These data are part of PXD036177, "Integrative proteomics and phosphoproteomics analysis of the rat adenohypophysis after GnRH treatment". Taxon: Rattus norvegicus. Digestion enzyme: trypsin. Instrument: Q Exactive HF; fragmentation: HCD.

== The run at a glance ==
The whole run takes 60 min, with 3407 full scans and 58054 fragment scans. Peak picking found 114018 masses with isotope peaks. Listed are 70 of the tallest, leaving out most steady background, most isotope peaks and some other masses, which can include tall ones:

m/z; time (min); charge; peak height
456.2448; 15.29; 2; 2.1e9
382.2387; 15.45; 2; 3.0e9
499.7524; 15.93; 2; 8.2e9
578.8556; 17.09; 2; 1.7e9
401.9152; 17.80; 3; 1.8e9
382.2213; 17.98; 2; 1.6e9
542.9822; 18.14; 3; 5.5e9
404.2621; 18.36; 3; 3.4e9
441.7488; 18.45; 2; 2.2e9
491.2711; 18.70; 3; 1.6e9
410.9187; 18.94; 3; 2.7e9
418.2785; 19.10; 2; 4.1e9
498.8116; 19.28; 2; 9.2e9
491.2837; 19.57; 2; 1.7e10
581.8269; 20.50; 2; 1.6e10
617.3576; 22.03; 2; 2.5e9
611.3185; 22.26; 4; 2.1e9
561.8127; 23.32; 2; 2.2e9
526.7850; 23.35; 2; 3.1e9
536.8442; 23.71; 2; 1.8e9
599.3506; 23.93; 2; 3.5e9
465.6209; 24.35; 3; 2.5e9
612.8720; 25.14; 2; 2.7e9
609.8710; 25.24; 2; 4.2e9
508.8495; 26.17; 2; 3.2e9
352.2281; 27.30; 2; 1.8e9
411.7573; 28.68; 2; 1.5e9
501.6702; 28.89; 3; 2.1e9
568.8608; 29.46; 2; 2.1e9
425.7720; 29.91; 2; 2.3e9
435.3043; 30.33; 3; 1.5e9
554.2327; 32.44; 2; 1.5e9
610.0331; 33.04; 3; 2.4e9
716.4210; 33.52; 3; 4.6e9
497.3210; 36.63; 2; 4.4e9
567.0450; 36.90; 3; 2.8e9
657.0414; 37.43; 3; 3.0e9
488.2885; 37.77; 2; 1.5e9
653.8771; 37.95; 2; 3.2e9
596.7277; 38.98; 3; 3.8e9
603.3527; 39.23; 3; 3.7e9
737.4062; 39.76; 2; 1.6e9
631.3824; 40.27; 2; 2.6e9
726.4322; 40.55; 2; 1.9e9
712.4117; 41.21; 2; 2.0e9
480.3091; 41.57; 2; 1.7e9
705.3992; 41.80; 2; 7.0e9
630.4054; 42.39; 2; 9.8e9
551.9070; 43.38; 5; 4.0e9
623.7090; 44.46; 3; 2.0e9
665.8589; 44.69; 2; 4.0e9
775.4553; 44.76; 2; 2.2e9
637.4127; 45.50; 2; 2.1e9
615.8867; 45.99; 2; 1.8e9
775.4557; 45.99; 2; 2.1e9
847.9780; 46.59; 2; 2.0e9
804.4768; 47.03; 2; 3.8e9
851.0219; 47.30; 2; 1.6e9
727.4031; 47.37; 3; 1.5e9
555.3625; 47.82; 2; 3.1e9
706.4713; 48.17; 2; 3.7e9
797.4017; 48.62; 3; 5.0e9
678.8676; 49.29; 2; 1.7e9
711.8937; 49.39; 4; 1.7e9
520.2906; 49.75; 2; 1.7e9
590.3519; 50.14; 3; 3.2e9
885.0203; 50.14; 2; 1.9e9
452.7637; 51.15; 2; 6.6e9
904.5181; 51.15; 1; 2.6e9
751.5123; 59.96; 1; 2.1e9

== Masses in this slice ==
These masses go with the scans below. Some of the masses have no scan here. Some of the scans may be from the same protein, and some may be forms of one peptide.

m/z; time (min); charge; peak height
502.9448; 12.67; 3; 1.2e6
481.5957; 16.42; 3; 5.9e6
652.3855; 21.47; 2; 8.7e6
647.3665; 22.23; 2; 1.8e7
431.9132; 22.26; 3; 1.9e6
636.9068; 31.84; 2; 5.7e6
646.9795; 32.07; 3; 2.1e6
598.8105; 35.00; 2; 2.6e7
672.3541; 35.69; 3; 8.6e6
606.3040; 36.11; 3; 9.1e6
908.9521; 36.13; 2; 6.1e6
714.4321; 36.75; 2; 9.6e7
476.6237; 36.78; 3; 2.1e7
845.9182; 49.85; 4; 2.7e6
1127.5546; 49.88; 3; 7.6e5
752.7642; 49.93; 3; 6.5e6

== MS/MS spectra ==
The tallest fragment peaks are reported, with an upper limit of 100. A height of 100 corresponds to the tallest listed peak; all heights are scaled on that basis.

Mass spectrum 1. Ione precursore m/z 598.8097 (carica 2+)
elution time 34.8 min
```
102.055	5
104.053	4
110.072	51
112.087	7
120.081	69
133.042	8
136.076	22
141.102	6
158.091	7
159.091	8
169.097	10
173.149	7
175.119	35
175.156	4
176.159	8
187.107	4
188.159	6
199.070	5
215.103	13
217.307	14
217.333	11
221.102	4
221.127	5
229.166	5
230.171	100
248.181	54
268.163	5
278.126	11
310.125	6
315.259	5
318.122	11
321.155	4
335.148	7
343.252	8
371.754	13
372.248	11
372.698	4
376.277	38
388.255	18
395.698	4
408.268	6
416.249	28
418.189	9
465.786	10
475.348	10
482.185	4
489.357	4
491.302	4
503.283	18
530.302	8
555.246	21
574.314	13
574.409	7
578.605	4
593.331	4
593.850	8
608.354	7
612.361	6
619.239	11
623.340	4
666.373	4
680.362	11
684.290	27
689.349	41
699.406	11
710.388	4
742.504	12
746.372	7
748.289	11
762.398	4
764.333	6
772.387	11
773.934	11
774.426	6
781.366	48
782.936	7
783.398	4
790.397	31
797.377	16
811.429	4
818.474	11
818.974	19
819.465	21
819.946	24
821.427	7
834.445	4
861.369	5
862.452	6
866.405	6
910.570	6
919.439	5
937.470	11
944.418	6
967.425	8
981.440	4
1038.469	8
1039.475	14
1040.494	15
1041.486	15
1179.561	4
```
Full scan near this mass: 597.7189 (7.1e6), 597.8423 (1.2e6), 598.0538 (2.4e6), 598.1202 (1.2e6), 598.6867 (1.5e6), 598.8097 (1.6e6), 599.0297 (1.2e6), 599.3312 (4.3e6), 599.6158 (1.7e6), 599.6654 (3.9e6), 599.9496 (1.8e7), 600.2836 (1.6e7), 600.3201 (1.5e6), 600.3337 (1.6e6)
Interpretation: [+229.1629]-WPVSYC[+57.0215]R
How sure: 0.85
Protein: Saccharopine dehydrogenase-like oxidoreductase (Sccpdh, Q6AY30)
Assigned peaks:
112.087: imm R-NH3
133.042: imm C(cam)
136.076: imm Y
158.091: y1-NH3
159.091: imm W
175.119: y1
230.171: tag ion
318.122: y2-NH3
335.148: y2
388.255: a1
416.249: b1
612.361: b3
699.406: b4
764.333: y6-NH3
781.366: y6
862.452: b5

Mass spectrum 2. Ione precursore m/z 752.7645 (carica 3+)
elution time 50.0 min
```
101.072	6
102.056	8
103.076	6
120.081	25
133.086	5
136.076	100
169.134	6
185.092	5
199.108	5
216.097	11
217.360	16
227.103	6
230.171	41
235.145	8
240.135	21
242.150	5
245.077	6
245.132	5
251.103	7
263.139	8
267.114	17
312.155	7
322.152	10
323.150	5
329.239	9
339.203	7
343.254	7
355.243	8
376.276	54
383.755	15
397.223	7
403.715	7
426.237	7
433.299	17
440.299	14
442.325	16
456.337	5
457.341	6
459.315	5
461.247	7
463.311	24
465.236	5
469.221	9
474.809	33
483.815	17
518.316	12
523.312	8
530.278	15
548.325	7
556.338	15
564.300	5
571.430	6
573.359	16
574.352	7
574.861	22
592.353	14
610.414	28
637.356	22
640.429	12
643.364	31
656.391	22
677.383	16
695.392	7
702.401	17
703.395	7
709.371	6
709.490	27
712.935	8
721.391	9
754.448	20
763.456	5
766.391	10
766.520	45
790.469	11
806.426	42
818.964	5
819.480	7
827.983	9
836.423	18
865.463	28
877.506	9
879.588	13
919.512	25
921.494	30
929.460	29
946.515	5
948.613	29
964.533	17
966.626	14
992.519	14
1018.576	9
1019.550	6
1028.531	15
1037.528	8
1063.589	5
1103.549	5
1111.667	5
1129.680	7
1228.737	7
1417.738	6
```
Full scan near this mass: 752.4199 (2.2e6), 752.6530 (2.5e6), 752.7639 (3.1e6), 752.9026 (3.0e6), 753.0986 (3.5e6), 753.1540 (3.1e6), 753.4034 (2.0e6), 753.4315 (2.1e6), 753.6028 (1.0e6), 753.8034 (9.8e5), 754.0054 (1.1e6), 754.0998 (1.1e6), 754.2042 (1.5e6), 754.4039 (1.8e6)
Interpretation: [+229.1629]-VLPAVGISYVVYENM[+15.9949]K[+229.1629]
How sure: 0.99
Protein: Mitochondrial adenyl nucleotide antiporter SLC25A24 (Slc25a24, B1WC67)
Assigned peaks:
102.056: imm E
136.076: imm Y
230.171: tag ion
329.239: b1
376.276: y1
442.325: b2
459.315: y2-CH4SO
465.236: y5++
523.312: y2
564.300: y7++
573.359: y3-CH4SO
610.414: b4
637.356: y3
702.401: y4-CH4SO
709.490: b5
766.391: y4
865.463: y5-CH4SO
879.588: b7
929.460: y5
948.613: b8-H2O
964.533: y15++
966.626: b8
1028.531: y6
1111.667: b9-H2O
1129.680: b9
1228.737: b10

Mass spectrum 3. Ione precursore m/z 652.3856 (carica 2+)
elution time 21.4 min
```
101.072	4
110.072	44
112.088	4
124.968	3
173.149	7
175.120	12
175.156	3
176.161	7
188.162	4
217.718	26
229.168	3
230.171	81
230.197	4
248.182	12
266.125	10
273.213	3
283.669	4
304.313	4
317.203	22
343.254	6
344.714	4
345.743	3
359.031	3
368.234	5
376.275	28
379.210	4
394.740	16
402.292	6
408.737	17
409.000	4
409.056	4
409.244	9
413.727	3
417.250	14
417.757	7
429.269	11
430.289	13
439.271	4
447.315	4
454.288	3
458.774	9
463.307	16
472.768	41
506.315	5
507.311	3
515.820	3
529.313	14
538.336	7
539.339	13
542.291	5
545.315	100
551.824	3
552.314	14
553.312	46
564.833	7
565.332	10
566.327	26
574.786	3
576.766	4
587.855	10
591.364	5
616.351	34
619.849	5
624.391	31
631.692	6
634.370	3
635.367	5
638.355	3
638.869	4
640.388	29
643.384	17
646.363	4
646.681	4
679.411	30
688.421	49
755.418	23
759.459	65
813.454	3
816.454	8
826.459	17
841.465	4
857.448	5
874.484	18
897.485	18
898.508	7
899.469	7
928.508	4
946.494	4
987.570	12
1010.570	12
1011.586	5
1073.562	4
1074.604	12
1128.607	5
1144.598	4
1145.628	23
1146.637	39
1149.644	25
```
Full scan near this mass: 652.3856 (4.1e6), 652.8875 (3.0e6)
Interpretation: [+229.1629]-SIDAPQSK[+229.1629]
How sure: 0.99
Protein: 2,4-dienoyl-CoA reductase [(3E)-enoyl-CoA-producing], mitochondrial (Decr1, Q64591)
Assigned peaks:
101.072: imm Q
230.171: tag ion
317.203: b1
344.714: y4++
376.275: y1
402.292: a2
430.289: b2
463.307: y2
545.315: b3
591.364: y3
616.351: b4
643.384: precursor-H2O++
688.421: y4
759.459: y5
841.465: b6
874.484: y6
987.570: y7

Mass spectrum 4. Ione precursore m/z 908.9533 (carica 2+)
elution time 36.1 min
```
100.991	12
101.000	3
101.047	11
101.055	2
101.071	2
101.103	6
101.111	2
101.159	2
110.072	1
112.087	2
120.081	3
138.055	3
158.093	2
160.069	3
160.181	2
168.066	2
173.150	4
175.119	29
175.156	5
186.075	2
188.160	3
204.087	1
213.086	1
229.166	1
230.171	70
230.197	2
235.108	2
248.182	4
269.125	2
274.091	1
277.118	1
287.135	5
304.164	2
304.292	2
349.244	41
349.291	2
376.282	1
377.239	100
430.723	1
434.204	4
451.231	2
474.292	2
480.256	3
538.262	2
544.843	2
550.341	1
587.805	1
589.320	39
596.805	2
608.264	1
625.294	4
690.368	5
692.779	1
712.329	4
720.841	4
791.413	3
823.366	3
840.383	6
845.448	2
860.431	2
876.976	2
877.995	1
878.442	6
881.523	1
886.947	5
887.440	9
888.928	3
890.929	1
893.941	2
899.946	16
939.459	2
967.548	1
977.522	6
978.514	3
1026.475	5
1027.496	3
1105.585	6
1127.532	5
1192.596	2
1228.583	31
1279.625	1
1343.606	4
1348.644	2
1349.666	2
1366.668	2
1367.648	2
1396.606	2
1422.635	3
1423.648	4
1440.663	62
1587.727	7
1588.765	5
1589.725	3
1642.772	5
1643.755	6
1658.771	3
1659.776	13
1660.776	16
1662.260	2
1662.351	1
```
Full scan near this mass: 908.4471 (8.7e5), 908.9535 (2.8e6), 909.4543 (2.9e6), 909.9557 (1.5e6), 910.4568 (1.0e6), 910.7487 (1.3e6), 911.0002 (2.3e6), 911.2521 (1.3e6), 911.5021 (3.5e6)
Interpretation: [+229.1629]-FPDTTSVQSSSFER
How sure: 0.99
Protein: SAFB-like transcription modulator (Sltm, A0A0G2K904)
Assigned peaks:
101.071: imm Q
112.087: imm R-NH3
120.081: imm F
158.093: y1-NH3
175.119: y1
213.086: internal PD
230.171: tag ion
235.108: internal SF
277.118: internal FE
287.135: y2-NH3
304.164: y2
349.244: a1
377.239: b1
434.204: y3-NH3
451.231: y3
474.292: b2
538.262: y4
589.320: b3
608.264: y5-NH3
625.294: y5
690.368: b4
712.329: y6
720.841: y13++
791.413: b5
823.366: y7-NH3
840.383: y7
860.431: b6-H2O
878.442: b6
899.946: precursor-H2O++
939.459: y8
977.522: b7
1026.475: y9
1105.585: b8
1127.532: y10
1192.596: b9
1228.583: y11
1279.625: b10
1343.606: y12
1348.644: b11-H2O
1366.668: b11
1422.635: y13-H2O
1423.648: y13-NH3
1440.663: y13
1642.772: b13

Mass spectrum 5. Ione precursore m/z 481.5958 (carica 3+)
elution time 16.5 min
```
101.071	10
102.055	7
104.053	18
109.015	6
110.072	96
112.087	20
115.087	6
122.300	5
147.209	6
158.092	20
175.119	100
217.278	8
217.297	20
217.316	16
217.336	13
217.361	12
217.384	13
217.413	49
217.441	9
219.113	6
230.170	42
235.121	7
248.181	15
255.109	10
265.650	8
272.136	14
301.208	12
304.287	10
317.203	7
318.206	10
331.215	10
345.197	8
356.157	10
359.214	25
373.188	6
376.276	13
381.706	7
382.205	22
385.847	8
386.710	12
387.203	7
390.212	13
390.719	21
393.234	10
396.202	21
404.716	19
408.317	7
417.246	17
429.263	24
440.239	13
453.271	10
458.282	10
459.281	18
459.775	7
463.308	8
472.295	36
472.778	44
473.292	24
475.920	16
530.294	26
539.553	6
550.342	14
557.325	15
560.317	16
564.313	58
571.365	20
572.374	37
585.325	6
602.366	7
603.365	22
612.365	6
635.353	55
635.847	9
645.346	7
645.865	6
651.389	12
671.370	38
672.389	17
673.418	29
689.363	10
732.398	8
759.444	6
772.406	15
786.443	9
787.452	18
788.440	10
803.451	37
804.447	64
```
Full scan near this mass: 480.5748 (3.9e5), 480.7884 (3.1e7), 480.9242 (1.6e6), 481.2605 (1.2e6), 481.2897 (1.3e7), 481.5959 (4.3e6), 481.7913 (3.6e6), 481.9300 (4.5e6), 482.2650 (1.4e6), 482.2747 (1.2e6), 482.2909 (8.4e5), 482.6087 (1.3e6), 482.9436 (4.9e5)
Interpretation: [+229.1629]-AQQNHAFLER
How sure: 0.99
Protein: RNA polymerase III subunit E (Polr3e, D3ZP45)
Assigned peaks:
101.071: imm Q
102.055: imm E
110.072: imm H
112.087: imm R-NH3
158.092: y1-NH3
175.119: y1
230.170: tag ion
301.208: b1
386.710: y6++
396.202: b5-NH3++
404.716: b5++
417.246: y3
429.263: b2
440.239: b6++
475.920: precursor-NH3+++
557.325: b3
564.313: y4
635.353: y5
671.370: b4
772.406: y6

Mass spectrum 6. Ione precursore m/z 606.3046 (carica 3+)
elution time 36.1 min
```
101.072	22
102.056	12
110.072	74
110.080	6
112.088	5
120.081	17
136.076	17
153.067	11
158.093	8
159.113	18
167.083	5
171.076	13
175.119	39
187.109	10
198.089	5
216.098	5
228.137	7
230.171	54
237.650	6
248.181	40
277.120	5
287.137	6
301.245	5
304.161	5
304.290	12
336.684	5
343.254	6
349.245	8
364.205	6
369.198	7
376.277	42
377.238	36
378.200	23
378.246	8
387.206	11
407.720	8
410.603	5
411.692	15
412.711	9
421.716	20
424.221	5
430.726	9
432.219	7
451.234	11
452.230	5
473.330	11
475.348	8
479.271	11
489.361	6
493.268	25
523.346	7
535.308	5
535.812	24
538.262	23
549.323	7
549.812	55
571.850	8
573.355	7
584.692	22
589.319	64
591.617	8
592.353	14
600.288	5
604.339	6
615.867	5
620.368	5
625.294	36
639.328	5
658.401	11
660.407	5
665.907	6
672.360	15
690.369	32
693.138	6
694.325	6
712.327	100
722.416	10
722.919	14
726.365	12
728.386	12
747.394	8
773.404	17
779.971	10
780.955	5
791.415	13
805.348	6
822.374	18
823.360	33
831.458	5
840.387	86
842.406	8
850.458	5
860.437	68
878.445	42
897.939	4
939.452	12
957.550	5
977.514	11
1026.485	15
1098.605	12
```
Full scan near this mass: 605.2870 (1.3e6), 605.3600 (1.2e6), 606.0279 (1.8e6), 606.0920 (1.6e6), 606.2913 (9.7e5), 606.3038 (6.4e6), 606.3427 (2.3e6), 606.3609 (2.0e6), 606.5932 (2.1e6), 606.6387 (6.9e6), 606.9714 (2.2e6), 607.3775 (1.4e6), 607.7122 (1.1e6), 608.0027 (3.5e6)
The same neutral mass as scan 4, at another charge and at about the same time. The peaks in common include that scan's y2, y3, y4, y5, y6, y7, y8 and y9.
Interpretation: [+229.1629]-FPDTTSVQSSSFER
How sure: 0.99
Protein: SAFB-like transcription modulator (Sltm, A0A0G2K904)
Assigned peaks:
101.072: imm Q
102.056: imm E
112.088: imm R-NH3
120.081: imm F
158.093: y1-NH3
159.113: internal SV-CO
175.119: y1
187.109: internal SV
198.089: internal QS-H2O
216.098: internal QS
230.171: tag ion
277.120: internal FE
287.137: y2-NH3
304.161: y2
349.245: a1
377.238: b1
411.692: y7-H2O++
451.234: y3
538.262: y4
589.319: b3
625.294: y5
672.360: b4-H2O
690.369: b4
712.327: y6
773.404: b5-H2O
791.415: b5
822.374: y7-H2O
823.360: y7-NH3
840.387: y7
860.437: b6-H2O
878.445: b6
939.452: y8
977.514: b7
1026.485: y9

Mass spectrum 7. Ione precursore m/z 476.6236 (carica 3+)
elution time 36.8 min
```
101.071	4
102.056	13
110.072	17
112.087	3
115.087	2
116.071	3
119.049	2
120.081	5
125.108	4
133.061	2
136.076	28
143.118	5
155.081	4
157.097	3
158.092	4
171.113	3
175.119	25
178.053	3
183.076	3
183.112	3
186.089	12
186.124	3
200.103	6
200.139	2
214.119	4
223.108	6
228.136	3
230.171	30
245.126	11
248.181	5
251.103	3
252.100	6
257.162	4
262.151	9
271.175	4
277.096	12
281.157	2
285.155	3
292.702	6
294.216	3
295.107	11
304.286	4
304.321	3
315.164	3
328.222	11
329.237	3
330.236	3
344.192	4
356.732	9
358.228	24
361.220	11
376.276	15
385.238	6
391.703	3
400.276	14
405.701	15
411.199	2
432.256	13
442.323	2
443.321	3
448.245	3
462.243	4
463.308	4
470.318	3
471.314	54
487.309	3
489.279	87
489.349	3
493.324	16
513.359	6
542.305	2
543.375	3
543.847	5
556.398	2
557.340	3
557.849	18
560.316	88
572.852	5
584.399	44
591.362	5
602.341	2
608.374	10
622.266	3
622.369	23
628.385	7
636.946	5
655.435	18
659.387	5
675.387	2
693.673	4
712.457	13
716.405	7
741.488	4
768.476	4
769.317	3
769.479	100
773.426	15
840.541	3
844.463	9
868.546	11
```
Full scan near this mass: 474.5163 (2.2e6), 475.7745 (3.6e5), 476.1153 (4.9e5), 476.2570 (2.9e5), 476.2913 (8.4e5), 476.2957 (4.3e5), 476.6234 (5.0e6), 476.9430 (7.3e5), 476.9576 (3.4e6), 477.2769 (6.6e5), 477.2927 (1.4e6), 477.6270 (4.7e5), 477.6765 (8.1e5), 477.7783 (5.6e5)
Interpretation: [+229.1629]-QLLAGGVAGAVSR
How sure: 0.99
Protein: Mitochondrial adenyl nucleotide antiporter SLC25A24 (Slc25a24, B1WC67)
Assigned peaks:
101.071: imm Q
112.087: imm R-NH3
143.118: internal VA-CO
157.097: internal GV
158.092: y1-NH3
171.113: internal VA
175.119: y1
186.089: internal AGG
200.103: internal AGA
214.119: internal GGV
228.136: internal GVA
230.171: tag ion
245.126: y2-NH3
262.151: y2
285.155: internal AGGV
330.236: a1
344.192: y3-NH3
358.228: b1
361.220: y3
432.256: y4
443.321: a2
471.314: b2
489.279: y5
542.305: y6-H2O
556.398: a3
560.316: y6
584.399: b3
655.435: b4
659.387: y7
712.457: b5
716.405: y8
741.488: a6
769.479: b6
773.426: y9
844.463: y10
868.546: b7

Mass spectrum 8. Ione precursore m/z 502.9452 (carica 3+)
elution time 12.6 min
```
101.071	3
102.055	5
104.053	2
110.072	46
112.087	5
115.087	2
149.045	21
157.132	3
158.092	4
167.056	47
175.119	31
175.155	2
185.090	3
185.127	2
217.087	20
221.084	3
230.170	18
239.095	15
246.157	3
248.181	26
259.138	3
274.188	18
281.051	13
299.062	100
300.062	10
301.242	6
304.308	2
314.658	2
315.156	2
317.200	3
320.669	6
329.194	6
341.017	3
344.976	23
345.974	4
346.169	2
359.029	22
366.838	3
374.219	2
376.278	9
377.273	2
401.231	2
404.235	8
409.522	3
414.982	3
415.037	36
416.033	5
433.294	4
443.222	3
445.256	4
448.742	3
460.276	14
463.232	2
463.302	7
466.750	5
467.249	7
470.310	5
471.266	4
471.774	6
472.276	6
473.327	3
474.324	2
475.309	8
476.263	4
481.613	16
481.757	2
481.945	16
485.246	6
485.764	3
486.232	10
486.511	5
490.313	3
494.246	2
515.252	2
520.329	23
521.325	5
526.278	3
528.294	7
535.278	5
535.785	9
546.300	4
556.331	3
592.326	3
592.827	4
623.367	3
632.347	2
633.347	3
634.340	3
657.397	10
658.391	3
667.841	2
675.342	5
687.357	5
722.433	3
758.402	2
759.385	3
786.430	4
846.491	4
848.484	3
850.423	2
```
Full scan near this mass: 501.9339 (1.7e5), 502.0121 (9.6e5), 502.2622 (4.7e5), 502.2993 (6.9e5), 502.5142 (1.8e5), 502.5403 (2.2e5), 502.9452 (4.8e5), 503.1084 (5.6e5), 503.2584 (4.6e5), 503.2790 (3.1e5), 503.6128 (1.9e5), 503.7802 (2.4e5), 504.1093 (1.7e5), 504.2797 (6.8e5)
Interpretation: [+229.1629]-VM[+15.9949]M[+15.9949]QVHGSK[+229.1629]
How sure: 0.85
Protein: Mitochondrial adenyl nucleotide antiporter SLC25A24 (Slc25a24, B1WC67)
Assigned peaks:
101.071: imm Q
104.053: imm M
110.072: imm H
301.242: a1
329.194: y4++
376.278: y1
463.302: y2
476.263: b2
485.246: b6-H2O++
494.246: b6++
520.329: y3
657.397: y4
786.430: b5-CH4SO
850.423: b5

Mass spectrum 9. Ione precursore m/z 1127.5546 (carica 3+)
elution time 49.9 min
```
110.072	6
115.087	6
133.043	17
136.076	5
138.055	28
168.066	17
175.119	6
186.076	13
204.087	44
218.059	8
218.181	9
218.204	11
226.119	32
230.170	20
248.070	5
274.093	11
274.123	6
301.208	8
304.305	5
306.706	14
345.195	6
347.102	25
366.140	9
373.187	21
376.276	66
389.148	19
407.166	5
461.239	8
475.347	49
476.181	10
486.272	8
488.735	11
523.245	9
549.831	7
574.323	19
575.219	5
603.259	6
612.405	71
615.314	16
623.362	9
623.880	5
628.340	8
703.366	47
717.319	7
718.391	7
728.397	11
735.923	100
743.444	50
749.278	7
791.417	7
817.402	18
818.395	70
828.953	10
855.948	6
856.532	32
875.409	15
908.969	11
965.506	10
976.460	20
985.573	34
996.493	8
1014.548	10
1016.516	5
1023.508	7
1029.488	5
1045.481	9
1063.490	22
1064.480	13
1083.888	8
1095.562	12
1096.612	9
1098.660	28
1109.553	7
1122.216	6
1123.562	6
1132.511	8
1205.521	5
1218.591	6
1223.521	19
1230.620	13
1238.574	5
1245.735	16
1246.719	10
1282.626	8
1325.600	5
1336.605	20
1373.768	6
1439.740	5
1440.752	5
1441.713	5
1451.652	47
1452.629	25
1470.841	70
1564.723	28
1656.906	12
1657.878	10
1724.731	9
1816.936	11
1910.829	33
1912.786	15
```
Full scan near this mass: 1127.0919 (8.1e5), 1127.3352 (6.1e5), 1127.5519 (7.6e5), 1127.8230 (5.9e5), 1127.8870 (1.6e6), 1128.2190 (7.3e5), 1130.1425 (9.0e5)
Interpretation: [+229.1629]-AC[+57.0215]IEN[+0.9840]GTSC[+57.0215]IDIC[+57.0215]GEPQFLELMHVK[+229.1629]
How sure: 0.95
Protein: Saccharopine dehydrogenase-like oxidoreductase (Sccpdh, Q6AY30)
Assigned peaks:
110.072: imm H
133.043: imm C(cam)
218.059: internal C[+57.0215]G
226.119: internal PQ
230.170: tag ion
248.070: internal SC[+57.0215]
274.123: internal C[+57.0215]I
301.208: b1
306.706: y3++
347.102: internal C[+57.0215]GE
373.187: internal PQF
376.276: y1
389.148: internal C[+57.0215]ID
461.239: b2
475.347: y2
476.181: internal SC[+57.0215]ID
486.272: internal PQFL
549.831: y7++
574.323: b3
612.405: y3
615.314: internal PQFLE
623.362: y8++
703.366: b4
728.397: internal PQFLEL
735.923: y10++
743.444: y4
818.395: b5
828.953: y12++
856.532: y5
875.409: b6
908.969: y13++
965.506: y14++
976.460: b7
985.573: y6
1045.481: b8-H2O
1063.490: b8
1098.660: y7
1205.521: b9-H2O
1223.521: b9
1245.735: y8
1336.605: b10
1373.768: y9
1451.652: b11
1470.841: y10
1564.723: b12
1656.906: y12
1724.731: b13
1816.936: y13
1910.829: b15

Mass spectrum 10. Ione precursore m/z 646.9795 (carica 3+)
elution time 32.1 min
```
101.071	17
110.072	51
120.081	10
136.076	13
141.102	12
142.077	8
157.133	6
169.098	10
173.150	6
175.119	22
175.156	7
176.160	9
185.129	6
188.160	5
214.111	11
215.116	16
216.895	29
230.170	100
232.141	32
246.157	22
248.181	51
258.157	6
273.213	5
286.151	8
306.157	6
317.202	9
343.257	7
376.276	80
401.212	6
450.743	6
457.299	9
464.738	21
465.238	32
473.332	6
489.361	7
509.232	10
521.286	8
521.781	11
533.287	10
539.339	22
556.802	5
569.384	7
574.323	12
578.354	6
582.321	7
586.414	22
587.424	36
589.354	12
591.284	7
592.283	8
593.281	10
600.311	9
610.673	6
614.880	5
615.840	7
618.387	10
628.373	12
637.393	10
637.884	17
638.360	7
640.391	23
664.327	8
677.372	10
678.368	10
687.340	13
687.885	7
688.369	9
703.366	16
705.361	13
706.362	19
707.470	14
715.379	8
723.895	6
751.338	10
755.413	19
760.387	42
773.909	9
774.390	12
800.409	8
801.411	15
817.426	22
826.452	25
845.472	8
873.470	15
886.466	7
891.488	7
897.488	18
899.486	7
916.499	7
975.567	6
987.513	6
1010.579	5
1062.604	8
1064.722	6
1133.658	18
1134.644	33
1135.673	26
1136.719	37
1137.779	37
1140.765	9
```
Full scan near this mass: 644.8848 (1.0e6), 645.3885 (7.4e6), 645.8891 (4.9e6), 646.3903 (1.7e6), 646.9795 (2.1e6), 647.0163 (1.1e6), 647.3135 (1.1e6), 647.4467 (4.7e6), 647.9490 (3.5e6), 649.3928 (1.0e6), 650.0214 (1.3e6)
Interpretation: no reliable match

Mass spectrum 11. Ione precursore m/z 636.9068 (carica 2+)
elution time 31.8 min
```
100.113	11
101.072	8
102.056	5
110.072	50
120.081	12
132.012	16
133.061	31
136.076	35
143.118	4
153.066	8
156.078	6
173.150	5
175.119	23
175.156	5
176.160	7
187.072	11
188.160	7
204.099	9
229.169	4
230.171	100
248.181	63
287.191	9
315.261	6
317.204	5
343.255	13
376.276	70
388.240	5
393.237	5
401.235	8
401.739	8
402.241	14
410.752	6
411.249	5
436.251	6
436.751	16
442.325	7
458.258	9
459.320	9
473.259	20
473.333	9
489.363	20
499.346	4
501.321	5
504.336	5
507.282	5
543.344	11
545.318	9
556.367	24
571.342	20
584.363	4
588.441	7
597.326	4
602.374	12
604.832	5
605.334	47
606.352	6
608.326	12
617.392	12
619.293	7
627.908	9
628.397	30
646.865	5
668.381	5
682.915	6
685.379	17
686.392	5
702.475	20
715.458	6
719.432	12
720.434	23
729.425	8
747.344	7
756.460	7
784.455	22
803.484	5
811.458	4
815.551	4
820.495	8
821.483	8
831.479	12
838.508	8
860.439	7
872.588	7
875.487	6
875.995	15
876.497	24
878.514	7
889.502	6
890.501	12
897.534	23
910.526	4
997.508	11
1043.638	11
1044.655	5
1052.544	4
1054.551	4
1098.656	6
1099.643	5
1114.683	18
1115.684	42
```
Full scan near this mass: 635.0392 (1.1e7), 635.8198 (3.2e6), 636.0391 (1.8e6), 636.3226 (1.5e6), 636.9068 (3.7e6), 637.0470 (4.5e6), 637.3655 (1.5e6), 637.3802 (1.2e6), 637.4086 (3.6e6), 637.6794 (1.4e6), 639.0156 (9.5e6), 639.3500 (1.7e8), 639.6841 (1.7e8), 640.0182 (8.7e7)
Interpretation: [+229.1629]-GNGINVIK[+229.1629]
How sure: 0.80
Alternatives: [+229.1629]-GNGINVLK[+229.1629] - 0.20
Protein: Mitochondrial adenyl nucleotide antiporter SLC25A24 (Slc25a24, B1WC67) (or a close relative)
Assigned peaks, assuming the first:
230.171: tag ion
287.191: b1
376.276: y1
401.235: b2
458.258: b3
489.363: y2
543.344: a4
571.342: b4
627.908: precursor-H2O++
628.397: precursor-NH3++
685.379: b5
702.475: y4
756.460: a6
784.455: b6
815.551: y5
872.588: y6
897.534: b7
Another precursor seems to contribute: [+229.1629]-LPGQEGVHIQPMSER/3 at m/z 636.34, with y1 175.119, y5 619.293, y6 747.344, b6 811.458, b7 910.526

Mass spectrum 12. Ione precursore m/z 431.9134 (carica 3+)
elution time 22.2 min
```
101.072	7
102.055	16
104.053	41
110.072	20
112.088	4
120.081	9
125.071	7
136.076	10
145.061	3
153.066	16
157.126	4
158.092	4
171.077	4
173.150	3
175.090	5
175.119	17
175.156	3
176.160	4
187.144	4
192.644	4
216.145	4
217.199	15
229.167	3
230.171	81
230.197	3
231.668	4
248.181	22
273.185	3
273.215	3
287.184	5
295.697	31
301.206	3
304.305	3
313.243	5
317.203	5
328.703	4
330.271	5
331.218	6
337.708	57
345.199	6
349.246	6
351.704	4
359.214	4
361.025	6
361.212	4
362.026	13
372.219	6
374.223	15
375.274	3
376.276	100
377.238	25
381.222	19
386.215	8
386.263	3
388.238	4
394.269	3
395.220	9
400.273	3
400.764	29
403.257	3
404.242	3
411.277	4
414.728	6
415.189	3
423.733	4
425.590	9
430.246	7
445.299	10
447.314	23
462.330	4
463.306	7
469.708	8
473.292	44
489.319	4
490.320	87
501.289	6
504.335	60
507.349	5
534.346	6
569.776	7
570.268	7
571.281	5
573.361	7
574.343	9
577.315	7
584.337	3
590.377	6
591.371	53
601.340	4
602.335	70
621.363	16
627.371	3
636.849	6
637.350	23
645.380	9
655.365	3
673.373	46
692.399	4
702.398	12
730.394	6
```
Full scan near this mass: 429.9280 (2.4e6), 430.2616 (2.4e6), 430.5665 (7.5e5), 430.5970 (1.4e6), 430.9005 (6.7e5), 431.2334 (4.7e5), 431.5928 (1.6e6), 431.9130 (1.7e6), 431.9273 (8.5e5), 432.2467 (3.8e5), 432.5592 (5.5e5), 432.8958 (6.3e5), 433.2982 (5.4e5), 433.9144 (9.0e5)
Interpretation: [+229.1629]-SGVEAMNK[+229.1629]
How sure: 0.99
Protein: 2,4-dienoyl-CoA reductase [(3E)-enoyl-CoA-producing], mitochondrial (Decr1, Q64591)
Assigned peaks:
102.055: imm E
104.053: imm M
230.171: tag ion
317.203: b1
374.223: b2
376.276: y1
445.299: a3
473.292: b3
490.320: y2
574.343: a4
602.335: b4
621.363: y3
645.380: a5
655.365: b5-H2O
673.373: b5
692.399: y4

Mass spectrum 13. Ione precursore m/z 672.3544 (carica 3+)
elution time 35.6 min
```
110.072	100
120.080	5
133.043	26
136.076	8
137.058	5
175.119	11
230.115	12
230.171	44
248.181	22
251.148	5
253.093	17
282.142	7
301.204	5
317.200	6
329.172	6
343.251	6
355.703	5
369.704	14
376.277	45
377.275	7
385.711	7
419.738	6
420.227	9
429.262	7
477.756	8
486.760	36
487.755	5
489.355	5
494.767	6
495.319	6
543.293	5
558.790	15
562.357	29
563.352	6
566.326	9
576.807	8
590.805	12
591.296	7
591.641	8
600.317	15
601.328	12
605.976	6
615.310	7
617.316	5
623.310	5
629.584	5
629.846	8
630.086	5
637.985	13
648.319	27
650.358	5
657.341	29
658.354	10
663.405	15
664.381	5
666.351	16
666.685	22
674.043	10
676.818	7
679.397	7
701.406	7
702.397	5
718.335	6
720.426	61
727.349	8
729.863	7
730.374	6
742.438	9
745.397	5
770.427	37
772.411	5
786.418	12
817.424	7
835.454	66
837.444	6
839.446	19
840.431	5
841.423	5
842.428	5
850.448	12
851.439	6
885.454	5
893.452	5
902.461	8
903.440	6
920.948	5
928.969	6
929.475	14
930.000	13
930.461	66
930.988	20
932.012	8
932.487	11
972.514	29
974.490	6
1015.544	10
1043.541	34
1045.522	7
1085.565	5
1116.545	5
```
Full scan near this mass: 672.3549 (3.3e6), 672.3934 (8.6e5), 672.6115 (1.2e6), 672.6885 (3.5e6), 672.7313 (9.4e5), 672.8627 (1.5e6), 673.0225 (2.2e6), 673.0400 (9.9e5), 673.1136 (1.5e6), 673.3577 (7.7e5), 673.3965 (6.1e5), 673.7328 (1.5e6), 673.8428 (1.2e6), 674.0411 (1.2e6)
Interpretation: [+229.1629]-SGPEGLC[+57.0215]IHDGTWK[+229.1629]
How sure: 0.99
Protein: Saccharopine dehydrogenase-like oxidoreductase (Sccpdh, Q6AY30)
Assigned peaks:
110.072: imm H
133.043: imm C(cam)
230.171: tag ion
251.148: internal IH
253.093: internal HD
317.200: b1
376.277: y1
477.756: y6-H2O++
486.760: y6++
562.357: y2
590.805: b9++
600.317: b4
623.310: y8++
648.319: b10++
657.341: b5
663.405: y3
666.351: precursor-H2O+++
666.685: precursor-NH3+++
720.426: y4
727.349: b12++
770.427: b6
835.454: y5
841.423: y13-NH3++
902.461: a7
930.461: b7
972.514: y6
1015.544: a8
1043.541: b8

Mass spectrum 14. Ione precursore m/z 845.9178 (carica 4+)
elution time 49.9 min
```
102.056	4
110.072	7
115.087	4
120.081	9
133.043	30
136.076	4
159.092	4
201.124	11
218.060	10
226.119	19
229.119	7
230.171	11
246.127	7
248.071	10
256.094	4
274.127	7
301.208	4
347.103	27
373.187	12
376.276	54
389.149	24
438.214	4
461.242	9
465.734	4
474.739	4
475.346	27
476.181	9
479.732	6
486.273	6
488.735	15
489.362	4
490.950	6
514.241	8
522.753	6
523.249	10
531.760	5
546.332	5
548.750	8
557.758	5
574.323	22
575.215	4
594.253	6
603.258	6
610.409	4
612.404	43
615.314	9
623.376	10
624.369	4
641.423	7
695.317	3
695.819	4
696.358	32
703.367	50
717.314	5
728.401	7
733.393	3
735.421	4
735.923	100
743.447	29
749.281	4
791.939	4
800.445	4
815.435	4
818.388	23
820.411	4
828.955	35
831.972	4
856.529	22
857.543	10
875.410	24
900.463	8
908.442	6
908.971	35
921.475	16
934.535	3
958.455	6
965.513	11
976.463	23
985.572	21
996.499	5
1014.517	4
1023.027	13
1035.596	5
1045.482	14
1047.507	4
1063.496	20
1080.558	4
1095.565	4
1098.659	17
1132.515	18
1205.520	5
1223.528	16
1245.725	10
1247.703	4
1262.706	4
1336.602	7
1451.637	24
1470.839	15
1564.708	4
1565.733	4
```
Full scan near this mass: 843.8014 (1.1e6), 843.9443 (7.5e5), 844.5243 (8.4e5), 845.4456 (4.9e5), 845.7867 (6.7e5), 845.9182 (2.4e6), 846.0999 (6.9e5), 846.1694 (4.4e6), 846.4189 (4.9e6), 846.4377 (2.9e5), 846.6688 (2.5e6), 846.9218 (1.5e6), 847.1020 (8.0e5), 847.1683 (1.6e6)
Same neutral mass as scan 9, in a different charge state and at about the same time. The peaks in common include scan 9's y6, y7, y8, y10, y10++, y12++, y13++ and y14++.
Interpretation: [+229.1629]-AC[+57.0215]IEN[+0.9840]GTSC[+57.0215]IDIC[+57.0215]GEPQFLELMHVK[+229.1629]
How sure: 0.99
Protein: Saccharopine dehydrogenase-like oxidoreductase (Sccpdh, Q6AY30)
Assigned peaks:
102.056: imm E
110.072: imm H
120.081: imm F
133.043: imm C(cam)
201.124: internal ID-CO
218.060: internal C[+57.0215]G
226.119: internal PQ
229.119: internal ID
230.171: tag ion
248.071: internal SC[+57.0215]
301.208: b1
347.103: internal C[+57.0215]GE
373.187: internal PQF
376.276: y1
389.149: internal C[+57.0215]ID
461.242: b2
475.346: y2
476.181: internal SC[+57.0215]ID
486.273: internal PQFL
490.950: y10+++
546.332: a3
574.323: b3
612.404: y3
615.314: internal PQFLE
703.367: b4
728.401: internal PQFLEL
735.923: y10++
743.447: y4
800.445: y11++
818.388: b5
828.955: y12++
856.529: y5
875.410: b6
900.463: y13-NH3++
908.971: y13++
958.455: b7-H2O
965.513: y14++
976.463: b7
985.572: y6
1014.517: y15-NH3++
1023.027: y15++
1045.482: b8-H2O
1063.496: b8
1098.659: y7
1205.520: b9-H2O
1223.528: b9
1245.725: y8
1336.602: b10
1451.637: b11
1470.839: y10

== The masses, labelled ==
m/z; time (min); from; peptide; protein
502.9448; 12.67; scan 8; [+229.1629]-VM[+15.9949]M[+15.9949]QVHGSK[+229.1629]; Slc25a24
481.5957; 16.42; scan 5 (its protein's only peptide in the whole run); [+229.1629]-AQQNHAFLER; Polr3e (rests on one peptide)
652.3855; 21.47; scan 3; [+229.1629]-SIDAPQSK[+229.1629]; Decr1
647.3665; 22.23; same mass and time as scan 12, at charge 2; [+229.1629]-SGVEAMNK[+229.1629]; Decr1
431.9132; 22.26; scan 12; [+229.1629]-SGVEAMNK[+229.1629]; Decr1
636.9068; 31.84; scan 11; [+229.1629]-GNGINVIK[+229.1629] (I or L uncertain); Slc25a24 (or a close relative)
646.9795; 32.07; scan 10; unknown; -
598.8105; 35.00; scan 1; [+229.1629]-WPVSYC[+57.0215]R; Sccpdh
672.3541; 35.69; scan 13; [+229.1629]-SGPEGLC[+57.0215]IHDGTWK[+229.1629]; Sccpdh
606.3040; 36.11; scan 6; [+229.1629]-FPDTTSVQSSSFER; Sltm
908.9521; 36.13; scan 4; [+229.1629]-FPDTTSVQSSSFER; Sltm
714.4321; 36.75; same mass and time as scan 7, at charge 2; [+229.1629]-QLLAGGVAGAVSR; Slc25a24
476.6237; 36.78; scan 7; [+229.1629]-QLLAGGVAGAVSR; Slc25a24
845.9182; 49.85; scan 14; [+229.1629]-AC[+57.0215]IEN[+0.9840]GTSC[+57.0215]IDIC[+57.0215]GEPQFLELMHVK[+229.1629]; Sccpdh
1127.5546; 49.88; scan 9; [+229.1629]-AC[+57.0215]IEN[+0.9840]GTSC[+57.0215]IDIC[+57.0215]GEPQFLELMHVK[+229.1629]; Sccpdh
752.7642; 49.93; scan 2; [+229.1629]-VLPAVGISYVVYENM[+15.9949]K[+229.1629]; Slc25a24

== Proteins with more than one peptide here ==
- Scans 1, 9, 13 and 14: 3 peptides of Saccharopine dehydrogenase-like oxidoreductase (Sccpdh, Q6AY30). These scans cover residues 112-136, 185-198 and 233-239 of its 429 residues.
- Scans 2, 7, 8 and 11: 4 peptides of Mitochondrial adenyl nucleotide antiporter SLC25A24 (Slc25a24, B1WC67). These scans cover residues 197-209, 220-228, 251-258 and 452-467 of its 475 residues. 1 of the peptides could also come from a close relative.
- Scans 3 and 12: 2 peptides of 2,4-dienoyl-CoA reductase [(3E)-enoyl-CoA-producing], mitochondrial (Decr1, Q64591). These scans cover residues 35-42 and 215-222 of its 335 residues.